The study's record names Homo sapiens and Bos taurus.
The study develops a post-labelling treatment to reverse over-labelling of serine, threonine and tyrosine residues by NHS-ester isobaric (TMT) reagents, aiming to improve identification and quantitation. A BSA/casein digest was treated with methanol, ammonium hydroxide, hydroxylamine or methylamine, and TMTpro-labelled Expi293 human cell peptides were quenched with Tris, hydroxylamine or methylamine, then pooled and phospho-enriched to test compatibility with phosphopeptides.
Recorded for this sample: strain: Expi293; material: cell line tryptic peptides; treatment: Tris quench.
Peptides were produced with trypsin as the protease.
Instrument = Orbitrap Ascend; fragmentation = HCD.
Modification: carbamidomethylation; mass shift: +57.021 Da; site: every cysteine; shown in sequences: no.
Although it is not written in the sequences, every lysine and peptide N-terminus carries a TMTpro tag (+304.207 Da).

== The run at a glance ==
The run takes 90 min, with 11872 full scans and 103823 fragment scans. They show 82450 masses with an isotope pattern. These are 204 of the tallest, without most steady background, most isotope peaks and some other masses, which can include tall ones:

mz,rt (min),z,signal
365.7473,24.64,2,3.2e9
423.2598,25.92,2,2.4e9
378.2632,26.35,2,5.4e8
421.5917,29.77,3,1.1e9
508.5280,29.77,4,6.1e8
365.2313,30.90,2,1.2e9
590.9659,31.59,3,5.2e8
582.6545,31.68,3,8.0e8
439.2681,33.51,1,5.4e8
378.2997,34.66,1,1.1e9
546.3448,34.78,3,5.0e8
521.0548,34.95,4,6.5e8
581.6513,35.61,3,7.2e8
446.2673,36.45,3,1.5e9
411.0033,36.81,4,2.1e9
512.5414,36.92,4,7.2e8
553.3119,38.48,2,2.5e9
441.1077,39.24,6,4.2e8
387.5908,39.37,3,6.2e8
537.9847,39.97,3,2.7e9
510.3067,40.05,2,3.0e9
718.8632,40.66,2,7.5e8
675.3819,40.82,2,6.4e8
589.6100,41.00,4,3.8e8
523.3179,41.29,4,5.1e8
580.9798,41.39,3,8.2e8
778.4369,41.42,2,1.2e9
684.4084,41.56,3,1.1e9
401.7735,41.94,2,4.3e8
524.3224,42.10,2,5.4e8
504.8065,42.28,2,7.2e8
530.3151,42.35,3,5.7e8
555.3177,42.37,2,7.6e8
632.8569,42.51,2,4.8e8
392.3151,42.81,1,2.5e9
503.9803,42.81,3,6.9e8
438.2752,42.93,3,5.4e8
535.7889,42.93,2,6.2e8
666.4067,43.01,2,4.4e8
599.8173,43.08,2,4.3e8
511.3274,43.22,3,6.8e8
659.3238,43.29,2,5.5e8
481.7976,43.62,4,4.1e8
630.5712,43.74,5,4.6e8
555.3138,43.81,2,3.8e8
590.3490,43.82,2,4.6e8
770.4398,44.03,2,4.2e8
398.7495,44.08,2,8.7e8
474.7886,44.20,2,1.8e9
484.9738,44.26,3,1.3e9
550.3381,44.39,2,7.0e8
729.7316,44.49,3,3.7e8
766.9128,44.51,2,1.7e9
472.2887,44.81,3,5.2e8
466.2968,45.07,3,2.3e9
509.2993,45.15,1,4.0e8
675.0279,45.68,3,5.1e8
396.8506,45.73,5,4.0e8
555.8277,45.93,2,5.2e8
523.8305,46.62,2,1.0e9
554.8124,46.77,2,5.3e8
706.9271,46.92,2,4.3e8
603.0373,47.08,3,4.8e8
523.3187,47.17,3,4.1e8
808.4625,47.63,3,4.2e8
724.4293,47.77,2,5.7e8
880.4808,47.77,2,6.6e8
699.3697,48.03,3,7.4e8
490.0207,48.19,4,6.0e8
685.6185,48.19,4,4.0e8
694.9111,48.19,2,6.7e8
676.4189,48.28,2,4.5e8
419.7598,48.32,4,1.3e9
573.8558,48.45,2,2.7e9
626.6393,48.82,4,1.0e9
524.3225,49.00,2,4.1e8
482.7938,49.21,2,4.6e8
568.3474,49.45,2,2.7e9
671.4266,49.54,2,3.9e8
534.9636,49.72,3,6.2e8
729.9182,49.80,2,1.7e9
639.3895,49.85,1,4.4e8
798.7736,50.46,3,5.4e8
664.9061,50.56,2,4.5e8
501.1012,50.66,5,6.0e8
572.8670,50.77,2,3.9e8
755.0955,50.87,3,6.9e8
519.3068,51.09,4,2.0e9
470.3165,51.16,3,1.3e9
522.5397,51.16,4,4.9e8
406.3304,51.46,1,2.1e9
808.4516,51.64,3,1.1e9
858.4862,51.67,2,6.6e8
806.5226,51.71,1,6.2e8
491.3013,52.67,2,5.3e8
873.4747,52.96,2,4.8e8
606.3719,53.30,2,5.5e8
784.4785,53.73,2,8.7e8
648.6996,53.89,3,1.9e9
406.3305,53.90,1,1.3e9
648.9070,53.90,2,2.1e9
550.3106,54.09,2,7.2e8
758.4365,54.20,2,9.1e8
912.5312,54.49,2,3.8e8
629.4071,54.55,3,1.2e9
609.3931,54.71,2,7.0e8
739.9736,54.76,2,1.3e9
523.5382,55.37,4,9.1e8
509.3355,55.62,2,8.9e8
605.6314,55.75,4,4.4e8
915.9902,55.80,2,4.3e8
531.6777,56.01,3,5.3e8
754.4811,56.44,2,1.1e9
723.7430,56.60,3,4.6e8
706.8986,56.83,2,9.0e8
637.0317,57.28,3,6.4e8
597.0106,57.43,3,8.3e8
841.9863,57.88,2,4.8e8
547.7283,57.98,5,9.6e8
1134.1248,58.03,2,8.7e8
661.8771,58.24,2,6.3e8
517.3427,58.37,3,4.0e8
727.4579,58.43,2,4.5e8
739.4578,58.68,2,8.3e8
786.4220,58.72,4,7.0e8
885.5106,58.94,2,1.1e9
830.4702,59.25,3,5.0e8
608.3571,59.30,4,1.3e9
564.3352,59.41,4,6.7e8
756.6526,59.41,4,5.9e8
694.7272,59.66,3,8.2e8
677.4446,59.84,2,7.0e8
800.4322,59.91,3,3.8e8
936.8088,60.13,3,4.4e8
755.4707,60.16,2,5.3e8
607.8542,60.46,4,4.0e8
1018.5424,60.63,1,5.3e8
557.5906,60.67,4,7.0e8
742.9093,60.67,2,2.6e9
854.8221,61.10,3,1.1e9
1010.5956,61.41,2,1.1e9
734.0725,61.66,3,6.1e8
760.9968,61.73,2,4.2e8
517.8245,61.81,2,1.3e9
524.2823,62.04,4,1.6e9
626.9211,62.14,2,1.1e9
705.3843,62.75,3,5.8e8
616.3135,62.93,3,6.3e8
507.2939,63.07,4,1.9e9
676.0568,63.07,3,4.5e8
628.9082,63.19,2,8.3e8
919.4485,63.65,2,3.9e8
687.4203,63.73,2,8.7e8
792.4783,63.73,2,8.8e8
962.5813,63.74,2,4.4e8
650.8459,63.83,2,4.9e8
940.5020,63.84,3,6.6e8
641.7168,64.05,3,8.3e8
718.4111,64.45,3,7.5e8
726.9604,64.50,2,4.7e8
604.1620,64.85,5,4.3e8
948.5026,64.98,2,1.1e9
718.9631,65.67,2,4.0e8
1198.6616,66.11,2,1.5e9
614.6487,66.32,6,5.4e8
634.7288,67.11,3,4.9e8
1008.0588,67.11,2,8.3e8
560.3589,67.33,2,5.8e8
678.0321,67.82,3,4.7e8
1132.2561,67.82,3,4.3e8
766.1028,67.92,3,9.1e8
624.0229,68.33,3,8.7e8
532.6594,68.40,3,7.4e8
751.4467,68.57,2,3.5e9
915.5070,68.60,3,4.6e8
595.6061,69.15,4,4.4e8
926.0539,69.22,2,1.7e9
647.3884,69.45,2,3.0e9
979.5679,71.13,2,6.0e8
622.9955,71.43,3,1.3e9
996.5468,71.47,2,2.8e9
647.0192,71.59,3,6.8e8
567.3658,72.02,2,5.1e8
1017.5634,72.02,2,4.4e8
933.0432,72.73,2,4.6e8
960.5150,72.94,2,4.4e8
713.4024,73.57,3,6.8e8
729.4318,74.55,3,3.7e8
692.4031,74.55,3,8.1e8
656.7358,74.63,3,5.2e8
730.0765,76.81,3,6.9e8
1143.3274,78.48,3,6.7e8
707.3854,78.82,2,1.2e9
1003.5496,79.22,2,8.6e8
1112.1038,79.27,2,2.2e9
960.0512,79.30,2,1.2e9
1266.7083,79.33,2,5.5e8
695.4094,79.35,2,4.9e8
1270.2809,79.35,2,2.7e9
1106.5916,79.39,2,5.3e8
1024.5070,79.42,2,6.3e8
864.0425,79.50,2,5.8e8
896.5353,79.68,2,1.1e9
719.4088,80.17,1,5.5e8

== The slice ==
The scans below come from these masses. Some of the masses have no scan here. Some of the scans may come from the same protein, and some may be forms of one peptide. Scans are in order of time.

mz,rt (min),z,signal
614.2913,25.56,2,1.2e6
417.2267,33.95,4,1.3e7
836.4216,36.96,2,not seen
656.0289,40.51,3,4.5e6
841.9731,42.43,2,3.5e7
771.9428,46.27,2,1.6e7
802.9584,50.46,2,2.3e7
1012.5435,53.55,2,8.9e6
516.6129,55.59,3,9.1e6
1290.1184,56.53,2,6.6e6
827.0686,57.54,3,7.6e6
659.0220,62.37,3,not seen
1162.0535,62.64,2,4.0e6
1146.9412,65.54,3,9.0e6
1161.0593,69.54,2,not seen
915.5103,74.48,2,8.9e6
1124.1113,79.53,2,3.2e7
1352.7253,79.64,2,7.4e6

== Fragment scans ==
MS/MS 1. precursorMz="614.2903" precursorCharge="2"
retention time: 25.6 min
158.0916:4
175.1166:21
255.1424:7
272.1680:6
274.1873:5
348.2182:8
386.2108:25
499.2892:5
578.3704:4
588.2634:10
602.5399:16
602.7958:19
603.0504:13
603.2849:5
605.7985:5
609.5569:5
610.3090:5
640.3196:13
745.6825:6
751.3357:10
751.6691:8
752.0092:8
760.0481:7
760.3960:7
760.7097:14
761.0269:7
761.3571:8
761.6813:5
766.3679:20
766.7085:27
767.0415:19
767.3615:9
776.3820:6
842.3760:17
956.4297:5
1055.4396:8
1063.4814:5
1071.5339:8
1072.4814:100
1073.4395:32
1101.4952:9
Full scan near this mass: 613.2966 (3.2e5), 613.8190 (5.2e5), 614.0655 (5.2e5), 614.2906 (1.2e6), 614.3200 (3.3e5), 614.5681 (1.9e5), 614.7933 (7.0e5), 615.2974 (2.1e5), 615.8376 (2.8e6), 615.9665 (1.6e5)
Possible peptides:
1. GYDSDNPR (prob. 0.55)
Source protein: Methylmalonyl-CoA mutase, mitochondrial (MMUT, P22033), if the peptide is right
Annotated peaks: 158.0916: y1-NH3, 175.1166: y1, 255.1424: y2-NH3, 272.1680: y2, 386.2108: y3, 588.2634: y5, 640.3196: b3, 842.3760: b5, 956.4297: b6

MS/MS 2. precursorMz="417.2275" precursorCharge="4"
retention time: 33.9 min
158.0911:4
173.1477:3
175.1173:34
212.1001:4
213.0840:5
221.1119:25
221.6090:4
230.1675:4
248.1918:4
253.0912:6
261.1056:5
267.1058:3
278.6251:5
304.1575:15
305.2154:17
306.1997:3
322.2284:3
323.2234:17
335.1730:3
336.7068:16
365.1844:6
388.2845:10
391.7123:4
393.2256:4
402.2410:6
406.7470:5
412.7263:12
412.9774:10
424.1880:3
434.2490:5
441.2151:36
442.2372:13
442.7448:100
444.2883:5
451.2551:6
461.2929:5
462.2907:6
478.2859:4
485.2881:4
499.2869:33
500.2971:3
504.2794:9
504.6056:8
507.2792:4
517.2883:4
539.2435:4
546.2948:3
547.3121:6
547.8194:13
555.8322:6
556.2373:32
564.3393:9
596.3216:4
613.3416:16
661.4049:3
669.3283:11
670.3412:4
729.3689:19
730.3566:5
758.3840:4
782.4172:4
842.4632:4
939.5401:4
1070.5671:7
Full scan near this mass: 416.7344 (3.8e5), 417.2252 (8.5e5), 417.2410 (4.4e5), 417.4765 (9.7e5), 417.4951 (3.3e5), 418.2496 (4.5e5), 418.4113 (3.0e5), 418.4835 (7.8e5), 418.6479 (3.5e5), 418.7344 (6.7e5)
Possible peptides:
1. RPNPDILDHER (prob. 0.99)
Source protein: Serine/arginine repetitive matrix protein 2 (SRRM2, Q9UQ35)
Annotated peaks: 158.0911: y1-NH3, 175.1173: y1, 212.1001: internal-PN, 213.0840: internal-PD, 221.1119: y3++, 253.0912: internal-DH, 267.1058: internal-HE, 278.6251: y4++, 304.1575: y2, 335.1730: y5++, 336.7068: b3++, 391.7123: y6++, 412.7263: prec-H2O++++, 412.9774: prec-NH3++++, 424.1880: y3-NH3, 441.2151: y3, 442.7448: b5++, 499.2869: b6++, 547.3121: b7-NH3++, 555.8322: b7++, 556.2373: y4, 613.3416: b8++, 669.3283: y5, 782.4172: y6

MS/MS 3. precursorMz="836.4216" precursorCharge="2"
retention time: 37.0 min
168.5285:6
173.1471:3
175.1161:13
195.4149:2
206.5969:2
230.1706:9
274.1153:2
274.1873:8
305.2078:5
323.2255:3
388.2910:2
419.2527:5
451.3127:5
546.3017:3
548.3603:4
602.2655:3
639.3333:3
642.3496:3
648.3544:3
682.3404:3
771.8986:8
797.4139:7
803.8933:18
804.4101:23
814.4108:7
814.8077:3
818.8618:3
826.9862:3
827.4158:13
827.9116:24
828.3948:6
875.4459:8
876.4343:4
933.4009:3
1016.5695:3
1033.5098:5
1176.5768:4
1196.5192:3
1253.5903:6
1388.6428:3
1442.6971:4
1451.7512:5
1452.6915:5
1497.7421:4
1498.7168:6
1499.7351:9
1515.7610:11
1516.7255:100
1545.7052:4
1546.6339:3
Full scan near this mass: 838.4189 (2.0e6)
Possible peptides:
1. NGYGTPMTSNAVR (prob. 0.99)
Source protein: Junctional adhesion molecule A (F11R, Q9Y624)
Annotated peaks: 175.1161: y1, 274.1873: y2, 419.2527: b1, 546.3017: y5, 639.3333: b3, 797.4139: b5, 827.4158: prec-H2O++, 827.9116: prec-NH3++, 875.4459: y8, 1033.5098: y10, 1253.5903: y12, 1497.7421: b12

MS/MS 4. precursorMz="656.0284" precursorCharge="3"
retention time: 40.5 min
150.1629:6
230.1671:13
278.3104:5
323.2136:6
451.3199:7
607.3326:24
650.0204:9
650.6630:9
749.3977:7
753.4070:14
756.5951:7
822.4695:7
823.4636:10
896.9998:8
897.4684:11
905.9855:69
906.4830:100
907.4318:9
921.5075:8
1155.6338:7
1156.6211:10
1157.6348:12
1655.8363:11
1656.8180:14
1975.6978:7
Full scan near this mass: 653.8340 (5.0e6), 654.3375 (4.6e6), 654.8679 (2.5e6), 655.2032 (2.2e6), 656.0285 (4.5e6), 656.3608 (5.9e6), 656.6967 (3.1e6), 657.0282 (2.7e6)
Possible peptides: not identified

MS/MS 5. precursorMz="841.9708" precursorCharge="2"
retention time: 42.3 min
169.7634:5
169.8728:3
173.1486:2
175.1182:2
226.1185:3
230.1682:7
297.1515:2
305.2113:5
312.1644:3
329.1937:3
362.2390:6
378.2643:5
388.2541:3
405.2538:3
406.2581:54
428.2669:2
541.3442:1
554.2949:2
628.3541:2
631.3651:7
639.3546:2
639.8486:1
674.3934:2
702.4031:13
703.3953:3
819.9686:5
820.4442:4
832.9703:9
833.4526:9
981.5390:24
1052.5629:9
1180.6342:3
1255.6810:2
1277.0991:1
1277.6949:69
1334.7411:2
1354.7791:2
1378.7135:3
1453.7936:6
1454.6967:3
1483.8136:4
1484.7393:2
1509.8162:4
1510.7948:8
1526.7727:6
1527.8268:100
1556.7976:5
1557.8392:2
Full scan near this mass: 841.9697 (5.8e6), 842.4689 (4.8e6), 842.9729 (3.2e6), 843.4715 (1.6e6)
Possible peptides:
1. TPQAPASANLVGPR (prob. 0.99)
Source protein: Serine/arginine repetitive matrix protein 2 (SRRM2, Q9UQ35)
Annotated peaks: 175.1182: y1, 226.1185: internal-PQ, 305.2113: cleaved tag, 312.1644: y3-NH3, 329.1937: y3, 378.2643: a1, 406.2581: b1, 428.2669: y4, 541.3442: y5, 554.2949: internal-PASANL, 631.3651: b3, 639.3546: y13++, 702.4031: b4, 832.9703: prec-H2O++, 833.4526: prec-NH3++, 981.5390: y10, 1180.6342: y12, 1255.6810: b10, 1277.6949: y13, 1354.7791: b11

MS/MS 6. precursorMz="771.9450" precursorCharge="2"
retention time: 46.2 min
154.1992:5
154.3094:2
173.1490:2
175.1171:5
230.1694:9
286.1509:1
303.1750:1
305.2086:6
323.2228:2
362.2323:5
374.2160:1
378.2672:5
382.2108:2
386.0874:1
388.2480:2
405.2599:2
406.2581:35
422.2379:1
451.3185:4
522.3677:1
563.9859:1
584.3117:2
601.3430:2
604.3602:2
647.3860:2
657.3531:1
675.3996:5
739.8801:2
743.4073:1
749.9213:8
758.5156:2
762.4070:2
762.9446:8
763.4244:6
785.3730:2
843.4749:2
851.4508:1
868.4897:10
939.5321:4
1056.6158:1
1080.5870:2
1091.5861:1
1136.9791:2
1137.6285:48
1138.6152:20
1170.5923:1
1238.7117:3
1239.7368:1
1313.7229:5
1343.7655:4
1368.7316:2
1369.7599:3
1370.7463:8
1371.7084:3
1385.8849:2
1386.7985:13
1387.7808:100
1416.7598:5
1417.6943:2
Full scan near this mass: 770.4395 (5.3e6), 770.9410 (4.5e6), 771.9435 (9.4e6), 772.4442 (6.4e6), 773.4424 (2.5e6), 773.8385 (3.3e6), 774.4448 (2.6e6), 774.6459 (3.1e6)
Possible peptides:
1. TPTAPAVNLAGAR (prob. 0.99)
Source protein: Serine/arginine repetitive matrix protein 2 (SRRM2, Q9UQ35)
Annotated peaks: 175.1171: y1, 286.1509: y3-NH3, 303.1750: y3, 374.2160: y4, 378.2672: a1, 406.2581: b1, 584.3117: y6-NH3, 601.3430: y6, 604.3602: b3, 675.3996: b4, 762.9446: prec-H2O++, 763.4244: prec-NH3++, 843.4749: b6, 851.4508: y9-NH3, 868.4897: y9, 939.5321: y10, 1056.6158: b8, 1137.6285: y12

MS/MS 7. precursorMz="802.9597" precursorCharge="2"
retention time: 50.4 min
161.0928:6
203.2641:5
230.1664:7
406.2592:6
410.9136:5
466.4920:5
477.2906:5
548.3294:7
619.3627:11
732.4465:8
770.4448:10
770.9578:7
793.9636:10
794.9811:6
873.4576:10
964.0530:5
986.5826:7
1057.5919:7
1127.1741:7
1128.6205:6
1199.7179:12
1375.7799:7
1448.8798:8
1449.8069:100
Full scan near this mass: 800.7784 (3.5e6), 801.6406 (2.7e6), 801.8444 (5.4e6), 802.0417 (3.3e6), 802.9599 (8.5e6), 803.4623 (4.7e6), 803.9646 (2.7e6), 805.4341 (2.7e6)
Possible peptides:
1. TAAALAPASLTSAR (prob. 0.90)
Source protein: Serine/arginine repetitive matrix protein 2 (SRRM2, Q9UQ35)
Annotated peaks: 406.2592: b1, 477.2906: b2, 548.3294: b3, 619.3627: b4, 732.4465: b5, 793.9636: prec-H2O++, 873.4576: y9, 1057.5919: y11, 1128.6205: y12

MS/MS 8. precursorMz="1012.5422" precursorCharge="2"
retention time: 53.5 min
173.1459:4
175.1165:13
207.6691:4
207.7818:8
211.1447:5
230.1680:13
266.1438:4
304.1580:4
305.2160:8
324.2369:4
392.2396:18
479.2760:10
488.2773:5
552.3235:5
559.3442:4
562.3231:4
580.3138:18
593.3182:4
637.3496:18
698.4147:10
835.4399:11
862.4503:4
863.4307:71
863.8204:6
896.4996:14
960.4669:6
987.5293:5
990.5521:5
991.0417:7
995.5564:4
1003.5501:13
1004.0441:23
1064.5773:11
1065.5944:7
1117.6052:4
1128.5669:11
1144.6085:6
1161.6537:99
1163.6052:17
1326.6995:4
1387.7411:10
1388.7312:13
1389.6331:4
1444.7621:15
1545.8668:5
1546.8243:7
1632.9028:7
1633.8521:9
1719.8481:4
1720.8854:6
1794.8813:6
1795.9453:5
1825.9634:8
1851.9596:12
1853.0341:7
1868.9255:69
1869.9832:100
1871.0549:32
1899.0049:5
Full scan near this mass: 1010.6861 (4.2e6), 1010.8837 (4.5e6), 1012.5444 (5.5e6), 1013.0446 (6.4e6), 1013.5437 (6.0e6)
Possible peptides:
1. SSTGPEPPAPTPLLAER (prob. 0.99)
Source protein: Serine/arginine repetitive matrix protein 2 (SRRM2, Q9UQ35)
Annotated peaks: 175.1165: y1, 304.1580: y2, 392.2396: b1, 479.2760: b2, 488.2773: y4, 552.3235: a3, 562.3231: b3-H2O, 580.3138: b3, 637.3496: b4, 698.4147: y6, 835.4399: a6, 863.4307: b6, 896.4996: y8, 960.4669: b7, 1003.5501: prec-H2O++, 1004.0441: prec-NH3++, 1064.5773: y10, 1128.5669: b9, 1144.6085: y11-NH3, 1161.6537: y11, 1326.6995: b11, 1387.7411: y13, 1444.7621: y14

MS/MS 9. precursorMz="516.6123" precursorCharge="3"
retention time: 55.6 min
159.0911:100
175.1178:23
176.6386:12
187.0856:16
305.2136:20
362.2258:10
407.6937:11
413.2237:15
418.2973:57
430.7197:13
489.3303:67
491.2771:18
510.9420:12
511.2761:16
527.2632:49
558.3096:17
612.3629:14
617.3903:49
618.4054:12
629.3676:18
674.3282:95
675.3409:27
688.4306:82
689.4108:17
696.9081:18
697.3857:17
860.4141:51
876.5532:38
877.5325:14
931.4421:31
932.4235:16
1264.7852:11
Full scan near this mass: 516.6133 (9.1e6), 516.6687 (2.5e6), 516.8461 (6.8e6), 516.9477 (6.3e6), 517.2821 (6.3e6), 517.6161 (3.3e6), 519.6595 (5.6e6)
Possible peptides:
1. LAQAWFNTHR (prob. 0.99)
Source protein: PAT complex subunit CCDC47 (CCDC47, Q96A33)
Annotated peaks: 159.0911: imm. W, 175.1178: y1, 305.2136: cleaved tag, 413.2237: y3, 418.2973: b1, 430.7197: y6++, 489.3303: b2, 510.9420: prec-NH3+++, 511.2761: prec-NH3+++ 13C, 527.2632: y4, 617.3903: b3, 674.3282: y5, 688.4306: b4, 860.4141: y6, 931.4421: y7

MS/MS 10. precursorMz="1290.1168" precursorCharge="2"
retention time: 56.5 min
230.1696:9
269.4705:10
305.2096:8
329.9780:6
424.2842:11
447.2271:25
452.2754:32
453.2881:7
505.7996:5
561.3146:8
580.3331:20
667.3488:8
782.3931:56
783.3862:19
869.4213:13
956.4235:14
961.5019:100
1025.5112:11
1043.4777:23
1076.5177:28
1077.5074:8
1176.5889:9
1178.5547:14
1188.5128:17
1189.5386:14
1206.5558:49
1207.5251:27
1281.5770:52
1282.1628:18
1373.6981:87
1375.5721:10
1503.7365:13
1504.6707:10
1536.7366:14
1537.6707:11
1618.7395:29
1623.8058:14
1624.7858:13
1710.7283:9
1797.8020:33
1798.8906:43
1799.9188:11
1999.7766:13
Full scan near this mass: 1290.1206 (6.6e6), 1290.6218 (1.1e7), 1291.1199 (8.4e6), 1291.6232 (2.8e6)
Possible peptides:
1. FQSDSSSYPTVDSNSLLGQSR (prob. 0.99)
Source protein: Serine/arginine repetitive matrix protein 2 (SRRM2, Q9UQ35)
Annotated peaks: 305.2096: cleaved tag, 424.2842: a1, 447.2271: y4, 452.2754: b1, 580.3331: b2, 782.3931: b4, 869.4213: b5, 961.5019: y9, 1043.4777: b7, 1076.5177: y10, 1178.5547: a8, 1189.5386: b8-NH3, 1206.5558: b8, 1373.6981: y13, 1503.7365: b11, 1536.7366: y14, 1618.7395: b12, 1623.8058: y15

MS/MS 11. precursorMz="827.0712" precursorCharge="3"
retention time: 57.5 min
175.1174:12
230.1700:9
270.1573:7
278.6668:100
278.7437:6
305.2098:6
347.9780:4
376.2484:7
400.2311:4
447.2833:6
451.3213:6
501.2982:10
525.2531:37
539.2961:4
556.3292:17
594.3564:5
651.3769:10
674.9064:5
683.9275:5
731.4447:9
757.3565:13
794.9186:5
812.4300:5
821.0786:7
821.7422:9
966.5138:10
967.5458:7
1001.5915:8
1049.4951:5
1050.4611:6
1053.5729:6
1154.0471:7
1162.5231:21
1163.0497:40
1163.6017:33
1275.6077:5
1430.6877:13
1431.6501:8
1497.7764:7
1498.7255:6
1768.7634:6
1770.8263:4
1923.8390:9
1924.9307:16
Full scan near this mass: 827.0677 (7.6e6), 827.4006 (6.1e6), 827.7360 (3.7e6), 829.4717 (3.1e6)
Possible peptides:
1. AAFGISDSYVDGSSFDPQRR (prob. 0.90)
Source protein: Serine/arginine repetitive matrix protein 2 (SRRM2, Q9UQ35)
Annotated peaks: 175.1174: y1, 270.1573: y4-NH3++, 278.6668: y4++, 305.2098: cleaved tag, 376.2484: b1, 447.2833: b2, 525.2531: y9++, 539.2961: y4-NH3, 556.3292: y4, 594.3564: b3, 651.3769: b4, 757.3565: y13++, 821.0786: prec-H2O+++, 966.5138: b7, 1049.4951: y9, 1053.5729: b8, 1430.6877: b11, 1923.8390: b16

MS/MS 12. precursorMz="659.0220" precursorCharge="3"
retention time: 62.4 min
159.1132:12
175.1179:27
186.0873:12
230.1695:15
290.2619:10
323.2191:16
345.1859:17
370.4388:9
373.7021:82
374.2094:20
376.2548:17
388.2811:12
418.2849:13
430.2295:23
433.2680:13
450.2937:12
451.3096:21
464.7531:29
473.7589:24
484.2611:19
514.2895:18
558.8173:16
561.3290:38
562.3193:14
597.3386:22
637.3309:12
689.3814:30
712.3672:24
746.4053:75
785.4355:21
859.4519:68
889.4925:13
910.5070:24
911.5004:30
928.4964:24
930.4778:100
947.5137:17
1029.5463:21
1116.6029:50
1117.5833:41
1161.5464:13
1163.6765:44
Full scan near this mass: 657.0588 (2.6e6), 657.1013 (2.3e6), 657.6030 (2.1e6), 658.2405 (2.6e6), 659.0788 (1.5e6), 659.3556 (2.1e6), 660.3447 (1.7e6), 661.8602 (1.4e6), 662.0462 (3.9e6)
Possible peptides:
1. AGQQGLSVAFDLATHR (prob. 0.99)
Source protein: Methylmalonyl-CoA mutase, mitochondrial (MMUT, P22033)
Annotated peaks: 175.1179: y1, 186.0873: internal-GQ, 376.2548: b1, 430.2295: y7++, 433.2680: b2, 484.2611: y4, 561.3290: b3, 597.3386: y5, 689.3814: b4, 712.3672: y6, 746.4053: b5, 859.4519: y7, 930.4778: y8, 1029.5463: y9

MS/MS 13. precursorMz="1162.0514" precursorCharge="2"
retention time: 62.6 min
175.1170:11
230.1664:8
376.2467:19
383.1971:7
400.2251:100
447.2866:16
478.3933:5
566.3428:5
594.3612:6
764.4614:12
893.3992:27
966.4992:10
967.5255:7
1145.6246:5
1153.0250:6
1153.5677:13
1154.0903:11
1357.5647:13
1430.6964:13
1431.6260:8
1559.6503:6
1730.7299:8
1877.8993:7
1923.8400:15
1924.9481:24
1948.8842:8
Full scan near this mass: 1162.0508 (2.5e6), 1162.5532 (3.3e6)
Compared with scan 11, this peptide measures about 156.10 Da lighter. Shared peaks include scan 11's b1, b2, b7, b11 and y1. Moved by the same mass: scan 11's y4 to 400.2251 (y3 here), y9 to 893.3992 (y8 here).
Possible peptides:
1. AAFGISDSYVDGSSFDPQR (prob. 0.90)
Source protein: Serine/arginine repetitive matrix protein 2 (SRRM2, Q9UQ35)
Annotated peaks: 175.1170: y1, 376.2467: b1, 383.1971: y3-NH3, 400.2251: y3, 447.2866: b2, 764.4614: b5, 893.3992: y8, 966.4992: b7, 1430.6964: b11, 1559.6503: y14

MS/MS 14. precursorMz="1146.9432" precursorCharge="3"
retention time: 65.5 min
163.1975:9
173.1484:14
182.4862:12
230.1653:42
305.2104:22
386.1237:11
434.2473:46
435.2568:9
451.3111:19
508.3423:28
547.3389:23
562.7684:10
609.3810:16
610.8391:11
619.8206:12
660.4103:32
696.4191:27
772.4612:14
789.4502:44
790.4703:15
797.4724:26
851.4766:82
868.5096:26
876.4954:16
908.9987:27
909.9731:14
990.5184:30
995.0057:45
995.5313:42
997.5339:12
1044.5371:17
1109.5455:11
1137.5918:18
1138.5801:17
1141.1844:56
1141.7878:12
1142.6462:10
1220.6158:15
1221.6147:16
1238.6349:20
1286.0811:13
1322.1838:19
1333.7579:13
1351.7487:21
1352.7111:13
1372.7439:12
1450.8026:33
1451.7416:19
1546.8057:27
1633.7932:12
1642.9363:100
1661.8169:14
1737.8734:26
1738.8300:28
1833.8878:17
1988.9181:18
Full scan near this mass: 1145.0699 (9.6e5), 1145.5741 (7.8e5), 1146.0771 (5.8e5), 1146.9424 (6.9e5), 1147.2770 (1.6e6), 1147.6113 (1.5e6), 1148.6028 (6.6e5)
Possible peptides:
1. ELLESNFTLVGDDGTNKEATSTGK (prob. 0.99)
Source protein: PAT complex subunit CCDC47 (CCDC47, Q96A33)
Annotated peaks: 305.2104: cleaved tag, 434.2473: b1, 451.3111: y1, 508.3423: y2, 547.3389: b2, 609.3810: y3, 660.4103: b3, 696.4191: y4, 772.4612: y9++, 789.4502: b4, 797.4724: y5, 851.4766: y11++, 868.5096: y6, 876.4954: b5, 908.9987: y12++, 990.5184: b6, 995.0057: y14++, 997.5339: y7, 1044.5371: y15++, 1137.5918: b7, 1221.6147: b8-NH3, 1238.6349: b8, 1333.7579: b9-H2O, 1351.7487: b9, 1450.8026: b10, 1737.8734: b13

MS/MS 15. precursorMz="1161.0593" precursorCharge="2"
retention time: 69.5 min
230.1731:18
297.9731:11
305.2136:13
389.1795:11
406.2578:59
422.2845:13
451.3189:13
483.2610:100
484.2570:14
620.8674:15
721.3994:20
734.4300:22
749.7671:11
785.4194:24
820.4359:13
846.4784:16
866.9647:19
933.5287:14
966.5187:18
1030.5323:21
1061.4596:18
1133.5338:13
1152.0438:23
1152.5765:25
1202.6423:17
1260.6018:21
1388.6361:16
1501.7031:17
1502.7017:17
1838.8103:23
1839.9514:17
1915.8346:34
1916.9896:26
Possible peptides:
1. TPMSVLQQAGGSMMDGPGPR (prob. 0.80)
Source protein: Serine/arginine repetitive matrix protein 2 (SRRM2, Q9UQ35), if the peptide is right
Annotated peaks: 305.2136: cleaved tag, 406.2578: b1, 483.2610: y5, 721.3994: b4, 933.5287: b6, 1061.4596: y11, 1152.5765: prec-NH3++, 1501.7031: y15, 1502.7017: y15 13C

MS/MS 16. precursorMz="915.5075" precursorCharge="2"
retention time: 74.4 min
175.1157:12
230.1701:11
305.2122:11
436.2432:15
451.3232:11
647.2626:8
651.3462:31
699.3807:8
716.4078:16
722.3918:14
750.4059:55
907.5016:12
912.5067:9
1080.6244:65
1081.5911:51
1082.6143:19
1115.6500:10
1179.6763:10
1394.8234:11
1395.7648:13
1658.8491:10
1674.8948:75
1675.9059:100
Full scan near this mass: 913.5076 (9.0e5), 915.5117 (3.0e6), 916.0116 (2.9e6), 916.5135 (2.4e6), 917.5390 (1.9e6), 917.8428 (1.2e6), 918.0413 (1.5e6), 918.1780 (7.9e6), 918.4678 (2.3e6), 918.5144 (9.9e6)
Possible peptides:
1. MSQVPAPVPLMSLR (prob. 0.85)
Source protein: Serine/arginine repetitive matrix protein 2 (SRRM2, Q9UQ35)
Annotated peaks: 175.1157: y1, 305.2122: cleaved tag, 436.2432: b1, 651.3462: b3, 699.3807: y6-NH3, 716.4078: y6, 750.4059: b4, 1080.6244: y10, 1179.6763: y11

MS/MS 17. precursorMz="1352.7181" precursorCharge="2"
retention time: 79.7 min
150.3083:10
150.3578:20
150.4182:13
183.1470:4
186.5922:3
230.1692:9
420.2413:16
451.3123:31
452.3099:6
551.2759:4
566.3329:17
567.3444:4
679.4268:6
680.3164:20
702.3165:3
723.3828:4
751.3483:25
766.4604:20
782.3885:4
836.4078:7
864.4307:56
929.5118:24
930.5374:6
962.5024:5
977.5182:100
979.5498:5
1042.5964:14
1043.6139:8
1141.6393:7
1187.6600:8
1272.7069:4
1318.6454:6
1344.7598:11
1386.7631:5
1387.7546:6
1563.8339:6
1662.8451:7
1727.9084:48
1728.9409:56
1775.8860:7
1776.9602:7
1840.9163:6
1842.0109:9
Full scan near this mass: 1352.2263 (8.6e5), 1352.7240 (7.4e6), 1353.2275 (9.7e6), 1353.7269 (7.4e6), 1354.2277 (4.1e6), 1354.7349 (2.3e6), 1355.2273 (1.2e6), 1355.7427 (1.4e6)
Possible peptides:
1. DMEALLPLMNMVIYSIDK (prob. 0.99)
Source protein: PAT complex subunit CCDC47 (CCDC47, Q96A33)
Annotated peaks: 420.2413: b1, 451.3123: y1, 551.2759: b2, 566.3329: y2, 679.4268: y3, 680.3164: b3, 751.3483: b4, 766.4604: y4, 864.4307: b5, 929.5118: y5, 977.5182: b6, 1042.5964: y6, 1187.6600: b8, 1272.7069: y8, 1386.7631: y9, 1387.7546: y9 13C, 1662.8451: b12, 1727.9084: y12

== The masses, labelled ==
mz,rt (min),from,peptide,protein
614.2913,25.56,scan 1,GYDSDNPR (uncertain),"MMUT, if the peptide is right"
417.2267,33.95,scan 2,RPNPDILDHER,SRRM2
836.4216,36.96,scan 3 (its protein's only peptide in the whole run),NGYGTPMTSNAVR,F11R (rests on one peptide)
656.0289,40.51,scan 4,unknown,-
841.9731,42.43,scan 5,TPQAPASANLVGPR,SRRM2
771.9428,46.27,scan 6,TPTAPAVNLAGAR,SRRM2
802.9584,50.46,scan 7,TAAALAPASLTSAR,SRRM2
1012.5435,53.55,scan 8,SSTGPEPPAPTPLLAER,SRRM2
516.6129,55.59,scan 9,LAQAWFNTHR,CCDC47
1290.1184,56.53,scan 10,FQSDSSSYPTVDSNSLLGQSR,SRRM2
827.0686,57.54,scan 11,AAFGISDSYVDGSSFDPQRR,SRRM2
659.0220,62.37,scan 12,AGQQGLSVAFDLATHR,MMUT
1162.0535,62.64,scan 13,AAFGISDSYVDGSSFDPQR,SRRM2
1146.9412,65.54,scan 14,ELLESNFTLVGDDGTNKEATSTGK,CCDC47
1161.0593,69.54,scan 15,TPMSVLQQAGGSMMDGPGPR (uncertain),"SRRM2, if the peptide is right"
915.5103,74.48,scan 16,MSQVPAPVPLMSLR,SRRM2
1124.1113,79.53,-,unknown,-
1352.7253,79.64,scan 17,DMEALLPLMNMVIYSIDK,CCDC47

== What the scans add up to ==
- Scans 2, 5, 6, 7, 8, 10, 11, 13 and 16: 9 peptides of Serine/arginine repetitive matrix protein 2 (SRRM2, Q9UQ35). These scans cover residues 52-62, 137-156, 357-373, 1138-1158, 2208-2221, 2289-2301, 2329-2342 and 2357-2370 of its 2752 residues. Scan 15 may belong here too.
- Scans 9, 14 and 17: 3 peptides of PAT complex subunit CCDC47 (CCDC47, Q96A33). These scans cover residues 163-196 and 375-392 of its 483 residues.